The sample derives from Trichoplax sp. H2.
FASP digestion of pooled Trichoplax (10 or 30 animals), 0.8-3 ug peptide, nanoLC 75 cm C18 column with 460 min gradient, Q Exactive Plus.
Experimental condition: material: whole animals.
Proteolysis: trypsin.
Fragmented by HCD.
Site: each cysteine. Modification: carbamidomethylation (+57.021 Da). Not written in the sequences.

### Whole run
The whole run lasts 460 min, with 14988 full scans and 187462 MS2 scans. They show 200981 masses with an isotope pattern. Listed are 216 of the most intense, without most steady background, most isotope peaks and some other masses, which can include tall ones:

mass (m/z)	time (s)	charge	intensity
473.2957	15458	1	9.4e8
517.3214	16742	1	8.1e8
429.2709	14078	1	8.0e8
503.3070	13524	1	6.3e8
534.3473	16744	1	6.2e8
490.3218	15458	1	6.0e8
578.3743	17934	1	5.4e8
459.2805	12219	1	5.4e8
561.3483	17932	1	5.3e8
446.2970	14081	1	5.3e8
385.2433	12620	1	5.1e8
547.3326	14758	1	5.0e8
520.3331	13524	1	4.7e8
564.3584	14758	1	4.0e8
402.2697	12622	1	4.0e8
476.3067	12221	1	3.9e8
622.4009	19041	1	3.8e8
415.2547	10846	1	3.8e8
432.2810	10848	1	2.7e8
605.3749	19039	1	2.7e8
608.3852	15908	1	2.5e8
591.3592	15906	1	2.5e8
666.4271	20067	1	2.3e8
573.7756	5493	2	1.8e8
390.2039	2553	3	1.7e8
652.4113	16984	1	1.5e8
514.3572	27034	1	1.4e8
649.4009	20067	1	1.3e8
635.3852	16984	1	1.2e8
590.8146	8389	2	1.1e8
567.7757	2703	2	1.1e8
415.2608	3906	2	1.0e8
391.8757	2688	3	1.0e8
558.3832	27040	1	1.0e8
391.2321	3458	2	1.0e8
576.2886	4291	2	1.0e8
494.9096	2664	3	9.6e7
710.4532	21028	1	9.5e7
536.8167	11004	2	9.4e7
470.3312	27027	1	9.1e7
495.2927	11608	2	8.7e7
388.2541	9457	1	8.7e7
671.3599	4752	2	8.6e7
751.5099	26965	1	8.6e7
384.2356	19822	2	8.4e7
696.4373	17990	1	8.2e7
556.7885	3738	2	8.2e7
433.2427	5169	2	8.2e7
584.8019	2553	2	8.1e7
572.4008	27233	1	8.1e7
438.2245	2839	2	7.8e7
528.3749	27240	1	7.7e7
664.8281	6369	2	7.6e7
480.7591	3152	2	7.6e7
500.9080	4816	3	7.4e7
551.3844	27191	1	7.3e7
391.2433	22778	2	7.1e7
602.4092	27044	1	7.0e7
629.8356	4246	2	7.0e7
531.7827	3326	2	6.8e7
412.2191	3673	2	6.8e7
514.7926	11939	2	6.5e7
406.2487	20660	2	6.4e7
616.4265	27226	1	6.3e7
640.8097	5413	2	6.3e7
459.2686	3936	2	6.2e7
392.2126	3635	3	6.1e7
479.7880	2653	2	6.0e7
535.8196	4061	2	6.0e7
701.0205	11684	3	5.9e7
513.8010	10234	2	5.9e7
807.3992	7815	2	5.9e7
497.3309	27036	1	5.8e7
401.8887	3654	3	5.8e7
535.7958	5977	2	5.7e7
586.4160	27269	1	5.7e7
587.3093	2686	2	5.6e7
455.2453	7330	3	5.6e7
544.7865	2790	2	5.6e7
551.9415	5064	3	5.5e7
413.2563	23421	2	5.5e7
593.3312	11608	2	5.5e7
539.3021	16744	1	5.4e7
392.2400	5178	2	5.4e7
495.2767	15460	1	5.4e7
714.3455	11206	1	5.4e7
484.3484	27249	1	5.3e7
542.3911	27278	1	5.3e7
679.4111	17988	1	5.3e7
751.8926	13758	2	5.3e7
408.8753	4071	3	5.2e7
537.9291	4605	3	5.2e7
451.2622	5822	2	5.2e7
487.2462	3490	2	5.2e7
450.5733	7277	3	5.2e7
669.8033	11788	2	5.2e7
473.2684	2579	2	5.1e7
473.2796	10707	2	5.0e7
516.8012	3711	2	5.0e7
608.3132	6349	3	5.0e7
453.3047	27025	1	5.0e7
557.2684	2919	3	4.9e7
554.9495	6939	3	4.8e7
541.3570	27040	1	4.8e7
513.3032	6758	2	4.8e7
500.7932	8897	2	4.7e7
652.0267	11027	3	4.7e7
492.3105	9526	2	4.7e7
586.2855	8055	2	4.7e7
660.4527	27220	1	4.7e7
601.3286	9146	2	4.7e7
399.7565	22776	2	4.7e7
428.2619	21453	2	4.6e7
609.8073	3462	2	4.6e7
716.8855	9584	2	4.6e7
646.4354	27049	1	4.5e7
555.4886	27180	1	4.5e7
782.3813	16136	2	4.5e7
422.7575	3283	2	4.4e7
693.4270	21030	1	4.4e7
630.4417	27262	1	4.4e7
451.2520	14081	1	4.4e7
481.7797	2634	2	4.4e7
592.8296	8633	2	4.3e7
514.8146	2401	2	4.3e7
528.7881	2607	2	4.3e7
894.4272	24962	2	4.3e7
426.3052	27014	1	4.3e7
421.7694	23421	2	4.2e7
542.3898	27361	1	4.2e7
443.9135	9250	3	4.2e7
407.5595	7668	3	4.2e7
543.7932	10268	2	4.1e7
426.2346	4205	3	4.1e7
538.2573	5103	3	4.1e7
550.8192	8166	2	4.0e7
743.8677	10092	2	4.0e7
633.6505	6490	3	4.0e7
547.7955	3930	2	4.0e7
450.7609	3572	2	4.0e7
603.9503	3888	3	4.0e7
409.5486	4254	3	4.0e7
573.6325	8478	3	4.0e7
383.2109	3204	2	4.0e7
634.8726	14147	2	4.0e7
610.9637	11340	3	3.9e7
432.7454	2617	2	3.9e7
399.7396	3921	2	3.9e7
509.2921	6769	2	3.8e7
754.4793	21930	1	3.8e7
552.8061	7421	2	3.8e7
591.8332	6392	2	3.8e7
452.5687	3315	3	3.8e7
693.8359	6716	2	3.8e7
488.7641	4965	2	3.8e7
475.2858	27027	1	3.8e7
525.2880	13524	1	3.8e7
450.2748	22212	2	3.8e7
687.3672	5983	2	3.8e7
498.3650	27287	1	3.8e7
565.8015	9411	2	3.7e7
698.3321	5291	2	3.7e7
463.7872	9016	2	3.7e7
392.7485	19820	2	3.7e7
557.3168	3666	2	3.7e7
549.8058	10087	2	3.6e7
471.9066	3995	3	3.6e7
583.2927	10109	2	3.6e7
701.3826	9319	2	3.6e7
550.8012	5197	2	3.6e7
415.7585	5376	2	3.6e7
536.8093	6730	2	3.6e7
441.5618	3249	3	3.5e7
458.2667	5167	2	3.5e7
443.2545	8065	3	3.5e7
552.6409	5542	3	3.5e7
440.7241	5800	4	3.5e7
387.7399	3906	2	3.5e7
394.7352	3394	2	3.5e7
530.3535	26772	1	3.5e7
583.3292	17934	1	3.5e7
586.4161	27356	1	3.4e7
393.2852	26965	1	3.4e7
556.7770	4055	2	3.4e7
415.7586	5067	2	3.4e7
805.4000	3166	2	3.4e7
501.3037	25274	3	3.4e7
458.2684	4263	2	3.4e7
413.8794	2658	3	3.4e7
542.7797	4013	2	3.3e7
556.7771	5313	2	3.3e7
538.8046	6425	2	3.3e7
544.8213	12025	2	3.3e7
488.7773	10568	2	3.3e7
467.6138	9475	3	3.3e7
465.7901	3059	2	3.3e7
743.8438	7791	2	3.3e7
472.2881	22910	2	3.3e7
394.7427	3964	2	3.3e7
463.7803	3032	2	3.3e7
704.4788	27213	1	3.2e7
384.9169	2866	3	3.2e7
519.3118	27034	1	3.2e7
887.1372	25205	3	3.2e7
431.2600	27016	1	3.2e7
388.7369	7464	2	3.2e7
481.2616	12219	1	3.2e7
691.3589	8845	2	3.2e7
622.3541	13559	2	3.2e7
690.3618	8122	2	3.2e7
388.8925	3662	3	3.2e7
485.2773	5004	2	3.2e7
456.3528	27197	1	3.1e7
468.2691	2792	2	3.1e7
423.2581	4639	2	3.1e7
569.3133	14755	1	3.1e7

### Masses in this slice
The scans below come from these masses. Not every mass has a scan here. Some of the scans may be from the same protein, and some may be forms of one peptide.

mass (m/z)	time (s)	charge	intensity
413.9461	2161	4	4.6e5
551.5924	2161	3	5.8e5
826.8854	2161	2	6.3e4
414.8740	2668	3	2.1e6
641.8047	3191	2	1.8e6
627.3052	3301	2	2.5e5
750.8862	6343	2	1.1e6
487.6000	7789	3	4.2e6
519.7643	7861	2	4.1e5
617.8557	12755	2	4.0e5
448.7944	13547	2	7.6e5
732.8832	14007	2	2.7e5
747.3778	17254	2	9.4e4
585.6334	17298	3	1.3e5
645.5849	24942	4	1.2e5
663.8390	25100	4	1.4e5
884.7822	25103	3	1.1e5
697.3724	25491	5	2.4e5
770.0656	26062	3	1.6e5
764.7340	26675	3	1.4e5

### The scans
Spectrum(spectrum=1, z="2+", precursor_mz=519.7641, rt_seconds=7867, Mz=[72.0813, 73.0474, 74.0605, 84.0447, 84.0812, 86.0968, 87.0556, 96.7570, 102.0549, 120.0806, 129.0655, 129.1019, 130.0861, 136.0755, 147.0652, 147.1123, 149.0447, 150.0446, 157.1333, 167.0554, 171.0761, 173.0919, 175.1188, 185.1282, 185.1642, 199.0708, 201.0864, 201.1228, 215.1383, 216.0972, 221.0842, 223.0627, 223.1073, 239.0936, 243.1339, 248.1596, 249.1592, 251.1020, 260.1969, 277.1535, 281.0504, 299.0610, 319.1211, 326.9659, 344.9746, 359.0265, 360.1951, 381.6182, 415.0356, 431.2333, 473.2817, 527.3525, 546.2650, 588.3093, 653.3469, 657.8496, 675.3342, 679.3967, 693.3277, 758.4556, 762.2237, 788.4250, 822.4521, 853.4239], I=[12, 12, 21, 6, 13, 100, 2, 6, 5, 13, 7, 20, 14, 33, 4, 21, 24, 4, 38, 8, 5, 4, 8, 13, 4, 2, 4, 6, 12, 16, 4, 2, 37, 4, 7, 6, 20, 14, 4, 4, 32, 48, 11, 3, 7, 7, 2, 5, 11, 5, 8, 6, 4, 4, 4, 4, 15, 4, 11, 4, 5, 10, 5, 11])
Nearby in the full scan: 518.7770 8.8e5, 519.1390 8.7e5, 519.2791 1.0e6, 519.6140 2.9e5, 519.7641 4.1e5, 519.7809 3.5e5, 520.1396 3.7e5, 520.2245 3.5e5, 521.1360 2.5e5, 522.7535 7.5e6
ID: SYLSDIANR (secure)
Source protein: EF-hand domain-containing protein (TRIADDRAFT_53313, B3RNW2, Trichoplax adhaerens)
Identified fragments:
175.1188	y1
360.1951	y3
473.2817	y4
588.3093	y5
675.3342	y6
788.4250	y7
251.1020	b2
223.1073	a2
86.0968	immonium L/I
87.0556	immonium N
136.0755	immonium Y

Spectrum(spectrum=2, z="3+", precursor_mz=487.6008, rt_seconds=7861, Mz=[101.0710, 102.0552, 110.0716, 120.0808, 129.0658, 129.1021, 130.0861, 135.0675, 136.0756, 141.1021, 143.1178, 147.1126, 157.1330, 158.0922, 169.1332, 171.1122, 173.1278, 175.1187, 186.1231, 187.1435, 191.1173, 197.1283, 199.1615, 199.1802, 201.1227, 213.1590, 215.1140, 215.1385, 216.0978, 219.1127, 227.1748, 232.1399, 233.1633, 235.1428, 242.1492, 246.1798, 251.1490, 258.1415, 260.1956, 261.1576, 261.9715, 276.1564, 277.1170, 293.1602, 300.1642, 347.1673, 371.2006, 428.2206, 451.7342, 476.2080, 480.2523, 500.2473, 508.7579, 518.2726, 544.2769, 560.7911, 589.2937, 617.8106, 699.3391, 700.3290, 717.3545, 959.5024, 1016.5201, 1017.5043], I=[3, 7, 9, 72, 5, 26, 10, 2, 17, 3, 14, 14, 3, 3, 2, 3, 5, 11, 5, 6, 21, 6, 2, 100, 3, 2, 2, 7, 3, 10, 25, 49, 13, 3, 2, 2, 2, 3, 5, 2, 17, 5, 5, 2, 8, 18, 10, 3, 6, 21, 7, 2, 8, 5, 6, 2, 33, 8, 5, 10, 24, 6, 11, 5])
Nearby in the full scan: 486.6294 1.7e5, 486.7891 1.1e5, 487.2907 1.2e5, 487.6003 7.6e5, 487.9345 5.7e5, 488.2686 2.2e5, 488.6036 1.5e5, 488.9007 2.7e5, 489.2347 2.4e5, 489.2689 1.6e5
ID: EVRQEFINAIGGK (outside chance)
Source protein: G-protein coupled receptors family 2 profile 2 domain-containing protein (TRIADDRAFT_59341, B3S4T7, Trichoplax adhaerens), if the peptide is right
Identified fragments:
147.1126	y1
261.1576	y3
451.7342	b7^2
1016.5201	b8
508.7579	b8^2
544.2769	b9^2
129.1021	y1-18
130.0861	y1-17
186.1231	y2-18
500.2473	b8-17^2
102.0552	a1
201.1227	a2
101.0710	immonium Q
120.0808	immonium F

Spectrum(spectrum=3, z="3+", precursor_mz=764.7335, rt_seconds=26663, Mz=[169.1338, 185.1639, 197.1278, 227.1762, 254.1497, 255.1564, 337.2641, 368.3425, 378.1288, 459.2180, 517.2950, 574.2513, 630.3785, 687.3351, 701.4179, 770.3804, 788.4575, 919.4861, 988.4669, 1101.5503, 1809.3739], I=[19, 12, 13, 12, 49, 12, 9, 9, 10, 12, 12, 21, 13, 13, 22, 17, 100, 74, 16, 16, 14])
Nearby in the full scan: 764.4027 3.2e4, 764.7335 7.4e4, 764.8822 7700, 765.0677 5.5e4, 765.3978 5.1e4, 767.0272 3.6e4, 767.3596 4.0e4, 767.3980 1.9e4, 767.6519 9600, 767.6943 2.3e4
ID: ASIPVFDDITEAIMSAIQEIK via the M+1 peak (probable)
Source protein: EF-hand domain-containing protein (TRIADDRAFT_53313, B3RNW2, Trichoplax adhaerens)
Identified fragments:
517.2950	y4
630.3785	y5
701.4179	y6
919.4861	y8
254.1497	b3-18
169.1338	internal-PV-28
197.1278	internal-PV
378.1288	internal-FDD
459.2180	internal-PVFD
574.2513	internal-PVFDD
687.3351	internal-PVFDDI

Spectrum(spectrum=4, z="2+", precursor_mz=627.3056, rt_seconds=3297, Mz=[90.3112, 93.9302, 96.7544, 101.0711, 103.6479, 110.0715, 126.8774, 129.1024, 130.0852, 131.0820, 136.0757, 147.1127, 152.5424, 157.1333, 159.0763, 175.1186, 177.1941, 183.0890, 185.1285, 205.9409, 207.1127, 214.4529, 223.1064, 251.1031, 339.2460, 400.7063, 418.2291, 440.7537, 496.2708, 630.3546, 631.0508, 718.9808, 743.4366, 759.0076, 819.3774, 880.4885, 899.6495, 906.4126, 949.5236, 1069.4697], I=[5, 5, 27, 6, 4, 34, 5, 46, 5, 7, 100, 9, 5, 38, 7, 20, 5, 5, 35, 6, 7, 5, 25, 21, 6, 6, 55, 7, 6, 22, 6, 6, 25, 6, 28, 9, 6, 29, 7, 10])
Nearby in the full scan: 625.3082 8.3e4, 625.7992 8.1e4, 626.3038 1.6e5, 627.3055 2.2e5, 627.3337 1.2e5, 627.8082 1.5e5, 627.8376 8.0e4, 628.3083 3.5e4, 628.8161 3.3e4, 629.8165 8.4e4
ID: LAYSGDTQPSSK (probable)
Source protein: ribonuclease Z (TRIADDRAFT_53943, B3RMG2, Trichoplax adhaerens)
Identified fragments:
147.1127	y1
418.2291	y4
819.3774	y8
906.4126	y9
1069.4697	y10
185.1285	b2
129.1024	y1-18
130.0852	y1-17
157.1333	a2
223.1064	internal-YS-28
251.1031	internal-YS
101.0711	immonium Q
136.0757	immonium Y

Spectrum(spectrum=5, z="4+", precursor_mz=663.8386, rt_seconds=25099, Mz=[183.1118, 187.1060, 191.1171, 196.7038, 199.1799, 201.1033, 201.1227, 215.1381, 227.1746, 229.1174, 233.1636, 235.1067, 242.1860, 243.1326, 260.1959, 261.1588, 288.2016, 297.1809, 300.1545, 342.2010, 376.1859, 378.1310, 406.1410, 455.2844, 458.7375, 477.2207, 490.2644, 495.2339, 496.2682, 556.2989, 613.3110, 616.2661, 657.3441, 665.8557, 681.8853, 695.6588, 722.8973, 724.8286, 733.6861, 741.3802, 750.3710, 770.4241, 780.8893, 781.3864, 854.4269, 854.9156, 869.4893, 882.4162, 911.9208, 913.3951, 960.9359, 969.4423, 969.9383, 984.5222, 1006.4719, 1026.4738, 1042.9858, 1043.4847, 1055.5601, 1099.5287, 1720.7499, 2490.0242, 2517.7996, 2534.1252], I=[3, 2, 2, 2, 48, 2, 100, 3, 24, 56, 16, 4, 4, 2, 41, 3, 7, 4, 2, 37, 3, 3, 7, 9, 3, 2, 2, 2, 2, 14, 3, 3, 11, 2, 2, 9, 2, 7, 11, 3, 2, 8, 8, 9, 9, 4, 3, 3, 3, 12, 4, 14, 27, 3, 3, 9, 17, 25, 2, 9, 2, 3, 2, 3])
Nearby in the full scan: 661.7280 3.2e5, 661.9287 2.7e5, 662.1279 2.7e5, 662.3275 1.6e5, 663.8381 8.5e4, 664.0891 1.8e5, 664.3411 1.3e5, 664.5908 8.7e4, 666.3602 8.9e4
ID: DLLILFDDFSHASQQIYRDDIK (probable)
Source protein: EF-hand domain-containing protein (TRIADDRAFT_53313, B3RNW2, Trichoplax adhaerens)
Identified fragments:
260.1959	y2
780.8893	y13^2
854.4269	y14^2
969.4423	y16^2
1042.9858	y17^2
695.6588	y17^3
1099.5287	y18^2
229.1174	b2
342.2010	b3
455.2844	b4
242.1860	y2-18
960.9359	y16-17^2
201.1227	a2
199.1799	internal-LL-28
227.1746	internal-LL
233.1636	internal-LF-28
235.1067	internal-FS
261.1588	internal-LF
376.1859	internal-LFD
378.1310	internal-FDD
781.3864	y13^2 M+1
969.9383	y16^2 M+1
1043.4847	y17^2 M+1

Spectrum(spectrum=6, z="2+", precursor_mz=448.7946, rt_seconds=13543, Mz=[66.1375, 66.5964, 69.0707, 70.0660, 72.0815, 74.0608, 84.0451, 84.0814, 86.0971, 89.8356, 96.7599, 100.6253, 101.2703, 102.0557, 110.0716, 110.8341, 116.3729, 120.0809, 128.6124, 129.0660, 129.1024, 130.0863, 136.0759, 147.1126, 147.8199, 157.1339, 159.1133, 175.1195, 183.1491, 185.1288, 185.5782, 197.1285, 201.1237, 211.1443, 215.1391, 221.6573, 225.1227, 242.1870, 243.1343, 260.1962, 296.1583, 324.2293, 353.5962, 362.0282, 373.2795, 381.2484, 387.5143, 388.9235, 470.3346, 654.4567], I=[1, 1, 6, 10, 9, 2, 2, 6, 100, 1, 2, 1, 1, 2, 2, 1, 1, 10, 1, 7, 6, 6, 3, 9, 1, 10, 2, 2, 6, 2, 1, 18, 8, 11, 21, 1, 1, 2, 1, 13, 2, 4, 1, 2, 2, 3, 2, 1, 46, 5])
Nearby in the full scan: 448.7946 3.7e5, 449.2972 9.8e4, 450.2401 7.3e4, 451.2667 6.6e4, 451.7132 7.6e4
ID: EIAIPILK (secure)
Source protein: EF-hand domain-containing protein (TRIADDRAFT_53313, B3RNW2, Trichoplax adhaerens)
Identified fragments:
147.1126	y1
260.1962	y2
373.2795	y3
470.3346	y4
654.4567	y6
243.1343	b2
129.1024	y1-18
130.0863	y1-17
242.1870	y2-18
225.1227	b2-18
296.1583	b3-18
102.0557	a1
215.1391	a2
157.1339	internal-IA-28
183.1491	internal-IP-28
185.1288	internal-IA
211.1443	internal-IP
324.2293	internal-IPI
70.0660	immonium P
84.0451	immonium E-18
84.0814	immonium K-17
86.0971	immonium L/I

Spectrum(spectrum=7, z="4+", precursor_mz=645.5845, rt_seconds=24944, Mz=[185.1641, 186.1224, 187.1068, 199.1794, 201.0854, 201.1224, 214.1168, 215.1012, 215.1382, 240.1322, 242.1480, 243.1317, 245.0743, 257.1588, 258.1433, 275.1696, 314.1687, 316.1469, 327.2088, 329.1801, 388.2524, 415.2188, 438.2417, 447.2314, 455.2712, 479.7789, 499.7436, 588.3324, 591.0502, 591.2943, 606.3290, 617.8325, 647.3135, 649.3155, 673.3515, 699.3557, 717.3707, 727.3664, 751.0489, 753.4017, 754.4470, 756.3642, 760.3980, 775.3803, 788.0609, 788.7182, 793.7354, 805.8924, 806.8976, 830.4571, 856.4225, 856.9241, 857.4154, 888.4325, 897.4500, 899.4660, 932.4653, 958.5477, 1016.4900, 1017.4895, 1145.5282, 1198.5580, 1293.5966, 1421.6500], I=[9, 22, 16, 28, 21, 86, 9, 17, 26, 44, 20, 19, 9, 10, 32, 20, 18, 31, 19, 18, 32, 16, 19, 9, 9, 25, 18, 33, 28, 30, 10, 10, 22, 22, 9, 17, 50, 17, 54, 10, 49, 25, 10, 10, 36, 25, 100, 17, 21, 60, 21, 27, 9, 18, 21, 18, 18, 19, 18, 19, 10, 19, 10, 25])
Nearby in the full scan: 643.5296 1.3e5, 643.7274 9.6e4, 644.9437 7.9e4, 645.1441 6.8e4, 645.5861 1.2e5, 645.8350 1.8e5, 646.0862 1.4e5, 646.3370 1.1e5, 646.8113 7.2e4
ID: SLQAVRPAFMDEFEKLEAELQK (probable)
Source protein: Clusterin-associated protein 1 (TRIADDRAFT_20699, B3RPP2, Trichoplax adhaerens)
Identified fragments:
275.1696	y2
388.2524	y3
588.3324	y5
717.3707	y6
830.4571	y7
958.5477	y8
479.7789	y8^2
617.8325	y10^2
727.3664	y18^3
751.0489	y19^3
793.7354	y20^3
201.1224	b2
329.1801	b3
257.1588	y2-18
258.1433	y2-17
699.3557	y6-18
673.3515	y11-18^2
314.1687	internal-LEA
455.2712	internal-QAVR

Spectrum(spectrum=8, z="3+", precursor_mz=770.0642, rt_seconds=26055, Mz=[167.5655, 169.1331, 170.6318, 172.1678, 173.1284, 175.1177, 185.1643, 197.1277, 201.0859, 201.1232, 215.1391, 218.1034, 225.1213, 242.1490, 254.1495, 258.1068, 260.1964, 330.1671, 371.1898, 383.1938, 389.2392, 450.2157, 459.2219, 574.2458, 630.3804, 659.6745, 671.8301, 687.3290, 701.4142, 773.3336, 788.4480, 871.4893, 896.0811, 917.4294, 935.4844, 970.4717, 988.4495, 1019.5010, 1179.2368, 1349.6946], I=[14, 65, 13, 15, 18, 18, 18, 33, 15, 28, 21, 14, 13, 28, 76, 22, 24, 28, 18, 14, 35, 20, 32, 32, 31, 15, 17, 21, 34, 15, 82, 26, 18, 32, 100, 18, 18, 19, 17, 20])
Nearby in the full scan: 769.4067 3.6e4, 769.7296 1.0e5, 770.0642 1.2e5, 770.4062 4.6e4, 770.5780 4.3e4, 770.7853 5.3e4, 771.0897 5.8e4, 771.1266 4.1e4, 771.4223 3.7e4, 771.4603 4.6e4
ID: ASIPVFDDITEAIM[Oxidation]SAIQEIK via the M+1 peak (probable)
Source protein: EF-hand domain-containing protein (TRIADDRAFT_53313, B3RNW2, Trichoplax adhaerens)
Identified fragments:
260.1964	y2
389.2392	y3
630.3804	y5
701.4142	y6
788.4480	y7
935.4844	y8
1349.6946	y12
871.4893	y8-64
254.1495	b3-18
330.1671	internal-DIT
371.1898	internal-IQE
459.2219	internal-PVFD
574.2458	internal-PVFDD
687.3290	internal-PVFDDI

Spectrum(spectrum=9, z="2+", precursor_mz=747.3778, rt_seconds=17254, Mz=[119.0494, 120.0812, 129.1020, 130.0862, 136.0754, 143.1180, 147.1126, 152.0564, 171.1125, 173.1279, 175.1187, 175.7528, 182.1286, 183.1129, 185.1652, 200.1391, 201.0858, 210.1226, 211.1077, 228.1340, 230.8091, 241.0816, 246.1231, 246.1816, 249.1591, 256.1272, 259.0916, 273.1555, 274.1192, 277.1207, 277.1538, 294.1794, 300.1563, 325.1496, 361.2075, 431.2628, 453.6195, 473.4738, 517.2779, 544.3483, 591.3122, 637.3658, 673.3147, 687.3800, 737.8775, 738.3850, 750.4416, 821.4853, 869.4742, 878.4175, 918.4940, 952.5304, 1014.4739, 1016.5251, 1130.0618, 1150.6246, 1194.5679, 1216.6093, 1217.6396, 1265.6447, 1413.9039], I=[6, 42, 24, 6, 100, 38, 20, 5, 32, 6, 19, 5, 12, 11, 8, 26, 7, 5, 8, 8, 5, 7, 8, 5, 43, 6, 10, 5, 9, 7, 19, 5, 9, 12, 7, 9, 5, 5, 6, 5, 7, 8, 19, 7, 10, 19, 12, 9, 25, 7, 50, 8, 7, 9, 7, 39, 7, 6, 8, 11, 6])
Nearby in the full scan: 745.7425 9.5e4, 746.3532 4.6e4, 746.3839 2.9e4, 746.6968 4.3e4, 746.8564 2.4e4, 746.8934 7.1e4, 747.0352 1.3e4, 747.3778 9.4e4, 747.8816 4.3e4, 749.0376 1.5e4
ID: GIEEFPAFEIDVK (secure)
Source protein: Sugar phosphate transporter domain-containing protein (TRIADDRAFT_20354, B3RIC0, Trichoplax adhaerens)
Identified fragments:
147.1126	y1
246.1816	y2
361.2075	y3
918.4940	y8
171.1125	b2
300.1563	b3
673.3147	b6
129.1020	y1-18
130.0862	y1-17
143.1180	a2
120.0812	immonium F

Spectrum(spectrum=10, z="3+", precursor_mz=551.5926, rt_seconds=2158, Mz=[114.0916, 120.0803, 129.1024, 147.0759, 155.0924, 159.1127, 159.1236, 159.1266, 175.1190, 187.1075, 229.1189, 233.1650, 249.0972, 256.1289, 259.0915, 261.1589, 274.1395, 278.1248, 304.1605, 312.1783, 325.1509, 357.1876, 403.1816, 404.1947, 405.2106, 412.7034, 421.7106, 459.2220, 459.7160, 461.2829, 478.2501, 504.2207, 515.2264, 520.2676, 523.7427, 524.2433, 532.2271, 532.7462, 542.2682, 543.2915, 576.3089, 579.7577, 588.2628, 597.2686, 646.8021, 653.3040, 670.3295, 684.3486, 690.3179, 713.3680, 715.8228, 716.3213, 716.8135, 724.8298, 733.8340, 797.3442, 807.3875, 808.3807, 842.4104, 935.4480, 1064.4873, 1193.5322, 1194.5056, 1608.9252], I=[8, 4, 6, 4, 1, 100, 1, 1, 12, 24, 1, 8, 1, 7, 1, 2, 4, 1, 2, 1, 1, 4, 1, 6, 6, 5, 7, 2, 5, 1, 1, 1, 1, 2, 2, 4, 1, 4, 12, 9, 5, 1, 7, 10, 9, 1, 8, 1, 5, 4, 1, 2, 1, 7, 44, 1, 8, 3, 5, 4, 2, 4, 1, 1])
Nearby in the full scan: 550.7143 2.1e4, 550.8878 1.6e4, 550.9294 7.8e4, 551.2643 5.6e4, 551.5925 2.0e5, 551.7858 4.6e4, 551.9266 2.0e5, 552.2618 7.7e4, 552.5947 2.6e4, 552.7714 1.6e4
ID: SVSSVEEQHQHTER (secure)
Source protein: Clusterin-associated protein 1 (TRIADDRAFT_20699, B3RPP2, Trichoplax adhaerens)
Identified fragments:
175.1190	y1
304.1605	y2
405.2106	y3
542.2682	y4
670.3295	y5
807.3875	y6
404.1947	y6^2
935.4480	y7
1064.4873	y8
532.7462	y8^2
1193.5322	y9
597.2686	y9^2
646.8021	y10^2
690.3179	y11^2
733.8340	y12^2
187.1075	b2
274.1395	b3
653.3040	y5-17
459.2220	y7-18^2
459.7160	y7-17^2
523.7427	y8-18^2
588.2628	y9-18^2
724.8298	y12-18^2
256.1289	b3-18
159.1127	a2
229.1189	internal-VE
259.0915	internal-EE
403.1816	internal-HQH

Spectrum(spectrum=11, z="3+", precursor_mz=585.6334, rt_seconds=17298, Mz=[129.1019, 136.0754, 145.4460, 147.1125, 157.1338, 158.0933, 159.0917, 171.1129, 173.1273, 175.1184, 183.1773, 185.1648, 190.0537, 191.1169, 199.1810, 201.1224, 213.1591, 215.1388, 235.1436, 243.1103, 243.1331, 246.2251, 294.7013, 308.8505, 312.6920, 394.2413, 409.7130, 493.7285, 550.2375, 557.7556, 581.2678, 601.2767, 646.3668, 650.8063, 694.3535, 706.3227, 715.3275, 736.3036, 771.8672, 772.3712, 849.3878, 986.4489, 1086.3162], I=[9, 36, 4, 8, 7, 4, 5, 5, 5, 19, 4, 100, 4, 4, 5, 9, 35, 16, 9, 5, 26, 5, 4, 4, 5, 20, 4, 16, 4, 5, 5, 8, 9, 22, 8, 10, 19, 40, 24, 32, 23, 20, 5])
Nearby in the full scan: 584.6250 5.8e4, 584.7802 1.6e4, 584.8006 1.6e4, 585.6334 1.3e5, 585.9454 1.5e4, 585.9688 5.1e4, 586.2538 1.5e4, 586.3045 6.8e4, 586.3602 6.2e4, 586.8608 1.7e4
ID: unknown

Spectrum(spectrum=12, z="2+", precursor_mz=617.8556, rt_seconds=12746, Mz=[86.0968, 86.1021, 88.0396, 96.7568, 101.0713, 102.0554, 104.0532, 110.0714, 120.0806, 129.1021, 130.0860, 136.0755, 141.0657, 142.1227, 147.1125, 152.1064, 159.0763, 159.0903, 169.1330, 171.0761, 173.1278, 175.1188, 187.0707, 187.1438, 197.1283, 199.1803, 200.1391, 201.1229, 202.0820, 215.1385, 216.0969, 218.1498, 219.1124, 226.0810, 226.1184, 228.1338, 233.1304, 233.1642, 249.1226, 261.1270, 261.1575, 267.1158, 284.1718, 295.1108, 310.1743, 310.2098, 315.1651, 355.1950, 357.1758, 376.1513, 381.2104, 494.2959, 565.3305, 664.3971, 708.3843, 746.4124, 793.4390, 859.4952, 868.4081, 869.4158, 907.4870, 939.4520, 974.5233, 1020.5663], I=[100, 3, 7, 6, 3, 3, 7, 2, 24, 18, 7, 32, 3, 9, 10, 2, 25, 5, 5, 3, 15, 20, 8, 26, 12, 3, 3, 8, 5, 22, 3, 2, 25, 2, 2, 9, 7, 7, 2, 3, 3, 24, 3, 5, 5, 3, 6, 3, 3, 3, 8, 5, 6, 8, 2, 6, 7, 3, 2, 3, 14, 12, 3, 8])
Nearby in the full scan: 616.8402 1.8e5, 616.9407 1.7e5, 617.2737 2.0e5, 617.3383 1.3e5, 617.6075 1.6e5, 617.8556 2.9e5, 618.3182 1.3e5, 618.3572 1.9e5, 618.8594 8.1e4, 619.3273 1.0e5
ID: LTLNEVALAYK (secure)
Source protein: EF-hand domain-containing protein (TRIADDRAFT_53313, B3RNW2, Trichoplax adhaerens)
Identified fragments:
147.1125	y1
310.1743	y2
381.2104	y3
494.2959	y4
565.3305	y5
664.3971	y6
793.4390	y7
907.4870	y8
1020.5663	y9
215.1385	b2
129.1021	y1-18
130.0860	y1-17
197.1283	b2-18
310.2098	b3-18
187.1438	a2
200.1391	internal-LN-28
228.1338	internal-LN
357.1758	internal-LNE
86.0968	immonium L/I
102.0554	immonium E
136.0755	immonium Y

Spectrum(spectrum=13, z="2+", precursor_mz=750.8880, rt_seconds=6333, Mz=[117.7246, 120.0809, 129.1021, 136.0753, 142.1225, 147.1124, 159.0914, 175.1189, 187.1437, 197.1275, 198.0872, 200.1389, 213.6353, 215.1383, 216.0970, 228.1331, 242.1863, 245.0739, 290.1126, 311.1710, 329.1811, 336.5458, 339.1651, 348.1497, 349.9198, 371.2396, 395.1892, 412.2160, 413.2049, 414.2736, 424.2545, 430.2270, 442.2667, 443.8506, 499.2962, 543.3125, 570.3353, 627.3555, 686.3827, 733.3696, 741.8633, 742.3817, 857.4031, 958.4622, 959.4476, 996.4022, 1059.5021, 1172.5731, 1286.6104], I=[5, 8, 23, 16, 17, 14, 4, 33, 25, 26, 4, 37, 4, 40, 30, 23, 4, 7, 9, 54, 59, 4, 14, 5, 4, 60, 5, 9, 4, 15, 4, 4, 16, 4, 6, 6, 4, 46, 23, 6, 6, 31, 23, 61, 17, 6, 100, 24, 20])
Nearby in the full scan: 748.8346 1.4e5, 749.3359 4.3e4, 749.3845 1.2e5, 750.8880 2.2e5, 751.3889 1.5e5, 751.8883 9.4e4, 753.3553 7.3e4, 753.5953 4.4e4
ID: ITNLTTDDGAQPVR (secure)
Source protein: EF-hand domain-containing protein (TRIADDRAFT_53313, B3RNW2, Trichoplax adhaerens)
Identified fragments:
175.1189	y1
371.2396	y3
499.2962	y4
570.3353	y5
627.3555	y6
742.3817	y7
857.4031	y8
958.4622	y9
1059.5021	y10
1172.5731	y11
215.1383	b2
329.1811	b3
442.2667	b4
543.3125	b5
197.1275	b2-18
311.1710	b3-18
424.2545	b4-18
187.1437	a2
198.0872	internal-TN-18
200.1389	internal-NL-28
216.0970	internal-TN
228.1331	internal-NL
430.2270	internal-TNLT

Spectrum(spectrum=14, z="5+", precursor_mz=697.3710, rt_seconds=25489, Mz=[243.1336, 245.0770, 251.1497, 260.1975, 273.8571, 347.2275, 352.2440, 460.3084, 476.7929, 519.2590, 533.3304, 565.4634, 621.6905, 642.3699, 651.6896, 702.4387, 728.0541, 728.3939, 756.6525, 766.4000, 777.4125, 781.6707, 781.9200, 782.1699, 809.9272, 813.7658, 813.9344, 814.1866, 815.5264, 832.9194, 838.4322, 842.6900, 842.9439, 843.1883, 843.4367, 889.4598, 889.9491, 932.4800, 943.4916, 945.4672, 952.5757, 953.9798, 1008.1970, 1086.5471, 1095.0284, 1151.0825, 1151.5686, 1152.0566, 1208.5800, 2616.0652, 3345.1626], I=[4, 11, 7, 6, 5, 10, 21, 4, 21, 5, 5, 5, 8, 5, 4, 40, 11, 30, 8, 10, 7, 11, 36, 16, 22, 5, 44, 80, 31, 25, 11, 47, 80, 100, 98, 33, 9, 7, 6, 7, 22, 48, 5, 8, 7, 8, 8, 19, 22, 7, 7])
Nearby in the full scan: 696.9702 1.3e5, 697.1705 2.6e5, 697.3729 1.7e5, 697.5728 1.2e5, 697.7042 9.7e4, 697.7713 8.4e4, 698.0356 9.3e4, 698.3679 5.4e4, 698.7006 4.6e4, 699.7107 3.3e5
ID: none found

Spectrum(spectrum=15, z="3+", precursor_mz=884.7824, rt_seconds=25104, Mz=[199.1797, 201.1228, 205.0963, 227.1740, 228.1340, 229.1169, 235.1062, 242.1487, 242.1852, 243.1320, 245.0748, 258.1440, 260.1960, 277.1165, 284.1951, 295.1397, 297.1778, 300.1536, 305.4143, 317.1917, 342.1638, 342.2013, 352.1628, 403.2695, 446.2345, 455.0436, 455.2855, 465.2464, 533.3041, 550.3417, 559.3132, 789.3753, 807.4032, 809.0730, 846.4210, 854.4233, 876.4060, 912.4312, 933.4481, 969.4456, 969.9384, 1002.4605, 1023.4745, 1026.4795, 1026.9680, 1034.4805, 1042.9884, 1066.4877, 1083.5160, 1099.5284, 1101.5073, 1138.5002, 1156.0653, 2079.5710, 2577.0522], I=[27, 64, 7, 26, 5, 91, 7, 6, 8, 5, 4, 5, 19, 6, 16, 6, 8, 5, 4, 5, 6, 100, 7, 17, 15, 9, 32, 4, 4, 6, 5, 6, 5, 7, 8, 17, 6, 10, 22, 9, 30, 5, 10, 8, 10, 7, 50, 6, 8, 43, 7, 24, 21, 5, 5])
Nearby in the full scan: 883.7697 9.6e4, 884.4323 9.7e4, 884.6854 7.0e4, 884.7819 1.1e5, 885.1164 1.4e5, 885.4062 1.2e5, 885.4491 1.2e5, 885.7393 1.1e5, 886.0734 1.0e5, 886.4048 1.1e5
The same neutral mass as scan 5, in a different charge state and at about the same time. Recurring here: scan 5's b2, b3, b4, y2, y14^2, y16^2, y17^2 and y18^2.
ID: DLLILFDDFSHASQQIYRDDIK (probable)
Source protein: EF-hand domain-containing protein (TRIADDRAFT_53313, B3RNW2, Trichoplax adhaerens)
Identified fragments:
260.1960	y2
854.4233	y14^2
969.4456	y16^2
1042.9884	y17^2
1099.5284	y18^2
1156.0653	y19^2
229.1169	b2
342.2013	b3
455.2855	b4
242.1852	y2-18
1034.4805	y17-17^2
201.1228	a2
199.1797	internal-LL-28
227.1740	internal-LL
235.1062	internal-FS
242.1487	internal-QI

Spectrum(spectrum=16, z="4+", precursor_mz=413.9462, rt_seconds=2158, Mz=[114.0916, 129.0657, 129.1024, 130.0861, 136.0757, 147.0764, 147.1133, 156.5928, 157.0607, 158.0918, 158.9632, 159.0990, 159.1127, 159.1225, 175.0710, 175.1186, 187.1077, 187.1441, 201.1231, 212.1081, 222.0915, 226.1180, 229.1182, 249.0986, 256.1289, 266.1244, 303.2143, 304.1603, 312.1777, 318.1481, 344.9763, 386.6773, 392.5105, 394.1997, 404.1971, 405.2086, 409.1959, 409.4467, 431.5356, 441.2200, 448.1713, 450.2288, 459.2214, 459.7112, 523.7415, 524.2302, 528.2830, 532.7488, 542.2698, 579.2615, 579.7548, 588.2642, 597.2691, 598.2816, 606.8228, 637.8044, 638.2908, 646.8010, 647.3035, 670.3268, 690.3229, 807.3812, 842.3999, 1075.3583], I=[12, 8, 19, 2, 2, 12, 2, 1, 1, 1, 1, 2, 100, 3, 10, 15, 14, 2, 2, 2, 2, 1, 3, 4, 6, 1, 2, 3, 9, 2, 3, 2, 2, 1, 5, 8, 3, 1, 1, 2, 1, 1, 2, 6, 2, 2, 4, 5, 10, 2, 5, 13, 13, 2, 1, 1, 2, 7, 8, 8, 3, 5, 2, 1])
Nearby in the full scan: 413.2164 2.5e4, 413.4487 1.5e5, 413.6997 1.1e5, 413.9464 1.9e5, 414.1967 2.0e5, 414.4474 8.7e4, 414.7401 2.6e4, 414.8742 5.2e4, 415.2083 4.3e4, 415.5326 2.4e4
The same neutral mass as scan 10, at another charge and at about the same time. Recurring here: scan 10's y4, y5, y6, y6^2, y8^2, y9^2, y10^2 and y11^2.
ID: SVSSVEEQHQHTER (secure)
Source protein: Clusterin-associated protein 1 (TRIADDRAFT_20699, B3RPP2, Trichoplax adhaerens)
Identified fragments:
175.1186	y1
304.1603	y2
405.2086	y3
542.2698	y4
670.3268	y5
807.3812	y6
404.1971	y6^2
532.7488	y8^2
597.2691	y9^2
646.8010	y10^2
431.5356	y10^3
690.3229	y11^2
187.1077	b2
158.0918	y1-17
459.2214	y7-18^2
459.7112	y7-17^2
523.7415	y8-18^2
524.2302	y8-17^2
588.2642	y9-18^2
637.8044	y10-18^2
638.2908	y10-17^2
256.1289	b3-18
159.1127	a2
409.4467	precursor-18^4
147.0764	internal-SS-28
157.0607	internal-SS-18
175.0710	internal-SS
201.1231	internal-VE-28
229.1182	internal-VE
266.1244	internal-QH
647.3035	y10^2 M+1

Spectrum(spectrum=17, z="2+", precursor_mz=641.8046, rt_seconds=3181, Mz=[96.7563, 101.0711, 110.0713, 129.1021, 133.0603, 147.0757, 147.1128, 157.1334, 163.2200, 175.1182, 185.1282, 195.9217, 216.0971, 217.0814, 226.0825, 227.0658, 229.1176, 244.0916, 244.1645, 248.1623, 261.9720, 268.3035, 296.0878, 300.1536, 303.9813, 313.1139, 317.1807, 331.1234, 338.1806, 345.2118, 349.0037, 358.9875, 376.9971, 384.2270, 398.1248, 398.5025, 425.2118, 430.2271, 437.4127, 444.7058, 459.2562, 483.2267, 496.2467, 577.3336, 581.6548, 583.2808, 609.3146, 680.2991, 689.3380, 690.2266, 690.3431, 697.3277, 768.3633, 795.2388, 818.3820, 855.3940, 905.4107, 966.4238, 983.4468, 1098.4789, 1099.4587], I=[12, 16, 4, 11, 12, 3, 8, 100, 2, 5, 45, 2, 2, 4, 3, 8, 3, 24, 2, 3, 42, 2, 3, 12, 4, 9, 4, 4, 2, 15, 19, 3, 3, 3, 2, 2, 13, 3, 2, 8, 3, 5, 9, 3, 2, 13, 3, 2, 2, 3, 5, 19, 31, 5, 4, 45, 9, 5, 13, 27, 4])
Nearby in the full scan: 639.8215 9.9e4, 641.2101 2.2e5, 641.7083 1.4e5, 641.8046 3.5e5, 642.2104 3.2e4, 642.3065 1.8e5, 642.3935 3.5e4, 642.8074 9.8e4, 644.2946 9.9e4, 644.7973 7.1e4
ID: AIDQSANSASYR (secure)
Source protein: Sodium/potassium-transporting ATPase subunit beta-1-interacting protein (TRIADDRAFT_61191, B3SAA2, Trichoplax adhaerens)
Identified fragments:
175.1182	y1
338.1806	y2
425.2118	y3
496.2467	y4
583.2808	y5
697.3277	y6
768.3633	y7
855.3940	y8
983.4468	y9
1098.4789	y10
185.1282	b2
300.1536	b3
680.2991	y6-17
966.4238	y9-17
483.2267	y9-18^2
157.1334	a2
216.0971	internal-QS
229.1176	internal-ID
244.0916	internal-DQ
313.1139	internal-DQS-18
331.1234	internal-DQS
101.0711	immonium Q

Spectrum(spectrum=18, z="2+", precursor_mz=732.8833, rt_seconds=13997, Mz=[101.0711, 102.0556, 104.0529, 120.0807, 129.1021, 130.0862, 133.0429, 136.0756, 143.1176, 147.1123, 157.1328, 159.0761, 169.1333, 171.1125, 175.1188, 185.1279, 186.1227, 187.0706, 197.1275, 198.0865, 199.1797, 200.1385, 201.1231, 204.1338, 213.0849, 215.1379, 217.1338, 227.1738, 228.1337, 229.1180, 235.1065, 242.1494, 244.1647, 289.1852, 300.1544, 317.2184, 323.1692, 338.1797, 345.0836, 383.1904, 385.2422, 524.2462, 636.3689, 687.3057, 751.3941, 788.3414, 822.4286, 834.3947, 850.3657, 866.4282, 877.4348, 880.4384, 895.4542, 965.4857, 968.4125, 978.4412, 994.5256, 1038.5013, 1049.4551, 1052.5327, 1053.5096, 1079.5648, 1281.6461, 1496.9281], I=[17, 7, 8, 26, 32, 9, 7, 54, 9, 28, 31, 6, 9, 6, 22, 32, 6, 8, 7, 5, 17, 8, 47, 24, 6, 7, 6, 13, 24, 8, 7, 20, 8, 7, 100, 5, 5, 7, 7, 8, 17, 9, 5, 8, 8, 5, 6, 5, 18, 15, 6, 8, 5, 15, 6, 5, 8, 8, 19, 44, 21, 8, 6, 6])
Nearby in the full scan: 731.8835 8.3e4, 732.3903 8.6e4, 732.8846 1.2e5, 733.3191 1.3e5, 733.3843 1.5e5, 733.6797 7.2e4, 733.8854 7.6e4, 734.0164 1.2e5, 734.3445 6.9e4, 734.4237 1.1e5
ID: LADISVDDSFIAAK (secure)
Source protein: EF-hand domain-containing protein (TRIADDRAFT_53313, B3RNW2, Trichoplax adhaerens)
Identified fragments:
147.1123	y1
289.1852	y3
636.3689	y6
751.3941	y7
866.4282	y8
965.4857	y9
1052.5327	y10
185.1279	b2
300.1544	b3
129.1021	y1-18
130.0862	y1-17
200.1385	y2-18
201.1231	y2-17
385.2422	y4-17
157.1328	a2
159.0761	internal-AD-28
187.0706	internal-AD
229.1180	internal-DI
235.1065	internal-SF
120.0807	immonium F

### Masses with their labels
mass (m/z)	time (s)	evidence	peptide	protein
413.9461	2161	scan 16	SVSSVEEQHQHTER	Clusterin-associated protein 1 (B3RPP2)
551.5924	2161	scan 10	SVSSVEEQHQHTER	Clusterin-associated protein 1 (B3RPP2)
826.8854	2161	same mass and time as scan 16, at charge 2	SVSSVEEQHQHTER	Clusterin-associated protein 1 (B3RPP2)
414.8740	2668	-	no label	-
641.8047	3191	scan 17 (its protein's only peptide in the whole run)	AIDQSANSASYR	Sodium/potassium-transporting ATPase subunit beta-1-interacting protein (B3SAA2) (rests on one peptide)
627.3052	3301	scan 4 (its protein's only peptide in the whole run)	LAYSGDTQPSSK	ribonuclease Z (B3RMG2) (rests on one peptide)
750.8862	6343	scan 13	ITNLTTDDGAQPVR	EF-hand domain-containing protein (B3RNW2)
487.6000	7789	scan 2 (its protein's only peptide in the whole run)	EVRQEFINAIGGK (only a guess)	G-protein coupled receptors family 2 profile 2 domain-containing protein (B3S4T7), if the peptide is right (rests on one peptide)
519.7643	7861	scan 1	SYLSDIANR	EF-hand domain-containing protein (B3RNW2)
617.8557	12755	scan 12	LTLNEVALAYK	EF-hand domain-containing protein (B3RNW2)
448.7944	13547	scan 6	EIAIPILK	EF-hand domain-containing protein (B3RNW2)
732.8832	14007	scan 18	LADISVDDSFIAAK	EF-hand domain-containing protein (B3RNW2)
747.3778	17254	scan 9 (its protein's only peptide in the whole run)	GIEEFPAFEIDVK	Sugar phosphate transporter domain-containing protein (B3RIC0) (rests on one peptide)
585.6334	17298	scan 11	no label	-
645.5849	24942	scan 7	SLQAVRPAFMDEFEKLEAELQK	Clusterin-associated protein 1 (B3RPP2)
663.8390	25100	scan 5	DLLILFDDFSHASQQIYRDDIK	EF-hand domain-containing protein (B3RNW2)
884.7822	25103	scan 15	DLLILFDDFSHASQQIYRDDIK	EF-hand domain-containing protein (B3RNW2)
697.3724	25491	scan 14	no label	-
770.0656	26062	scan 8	ASIPVFDDITEAIM[Oxidation]SAIQEIK via the M+1 peak	EF-hand domain-containing protein (B3RNW2)
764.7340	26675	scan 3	ASIPVFDDITEAIMSAIQEIK via the M+1 peak	EF-hand domain-containing protein (B3RNW2)

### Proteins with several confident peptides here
- Scans 1, 3, 5, 6, 8, 12, 13, 15 and 18: 7 peptides of EF-hand domain-containing protein (TRIADDRAFT_53313, B3RNW2, Trichoplax adhaerens). These scans cover residues 34-55, 150-157, 264-291, 305-315 and 497-526 of its 534 residues.
- Scans 7, 10 and 16: 2 peptides of Clusterin-associated protein 1 (TRIADDRAFT_20699, B3RPP2, Trichoplax adhaerens). These scans cover residues 187-200 and 232-253 of its 290 residues.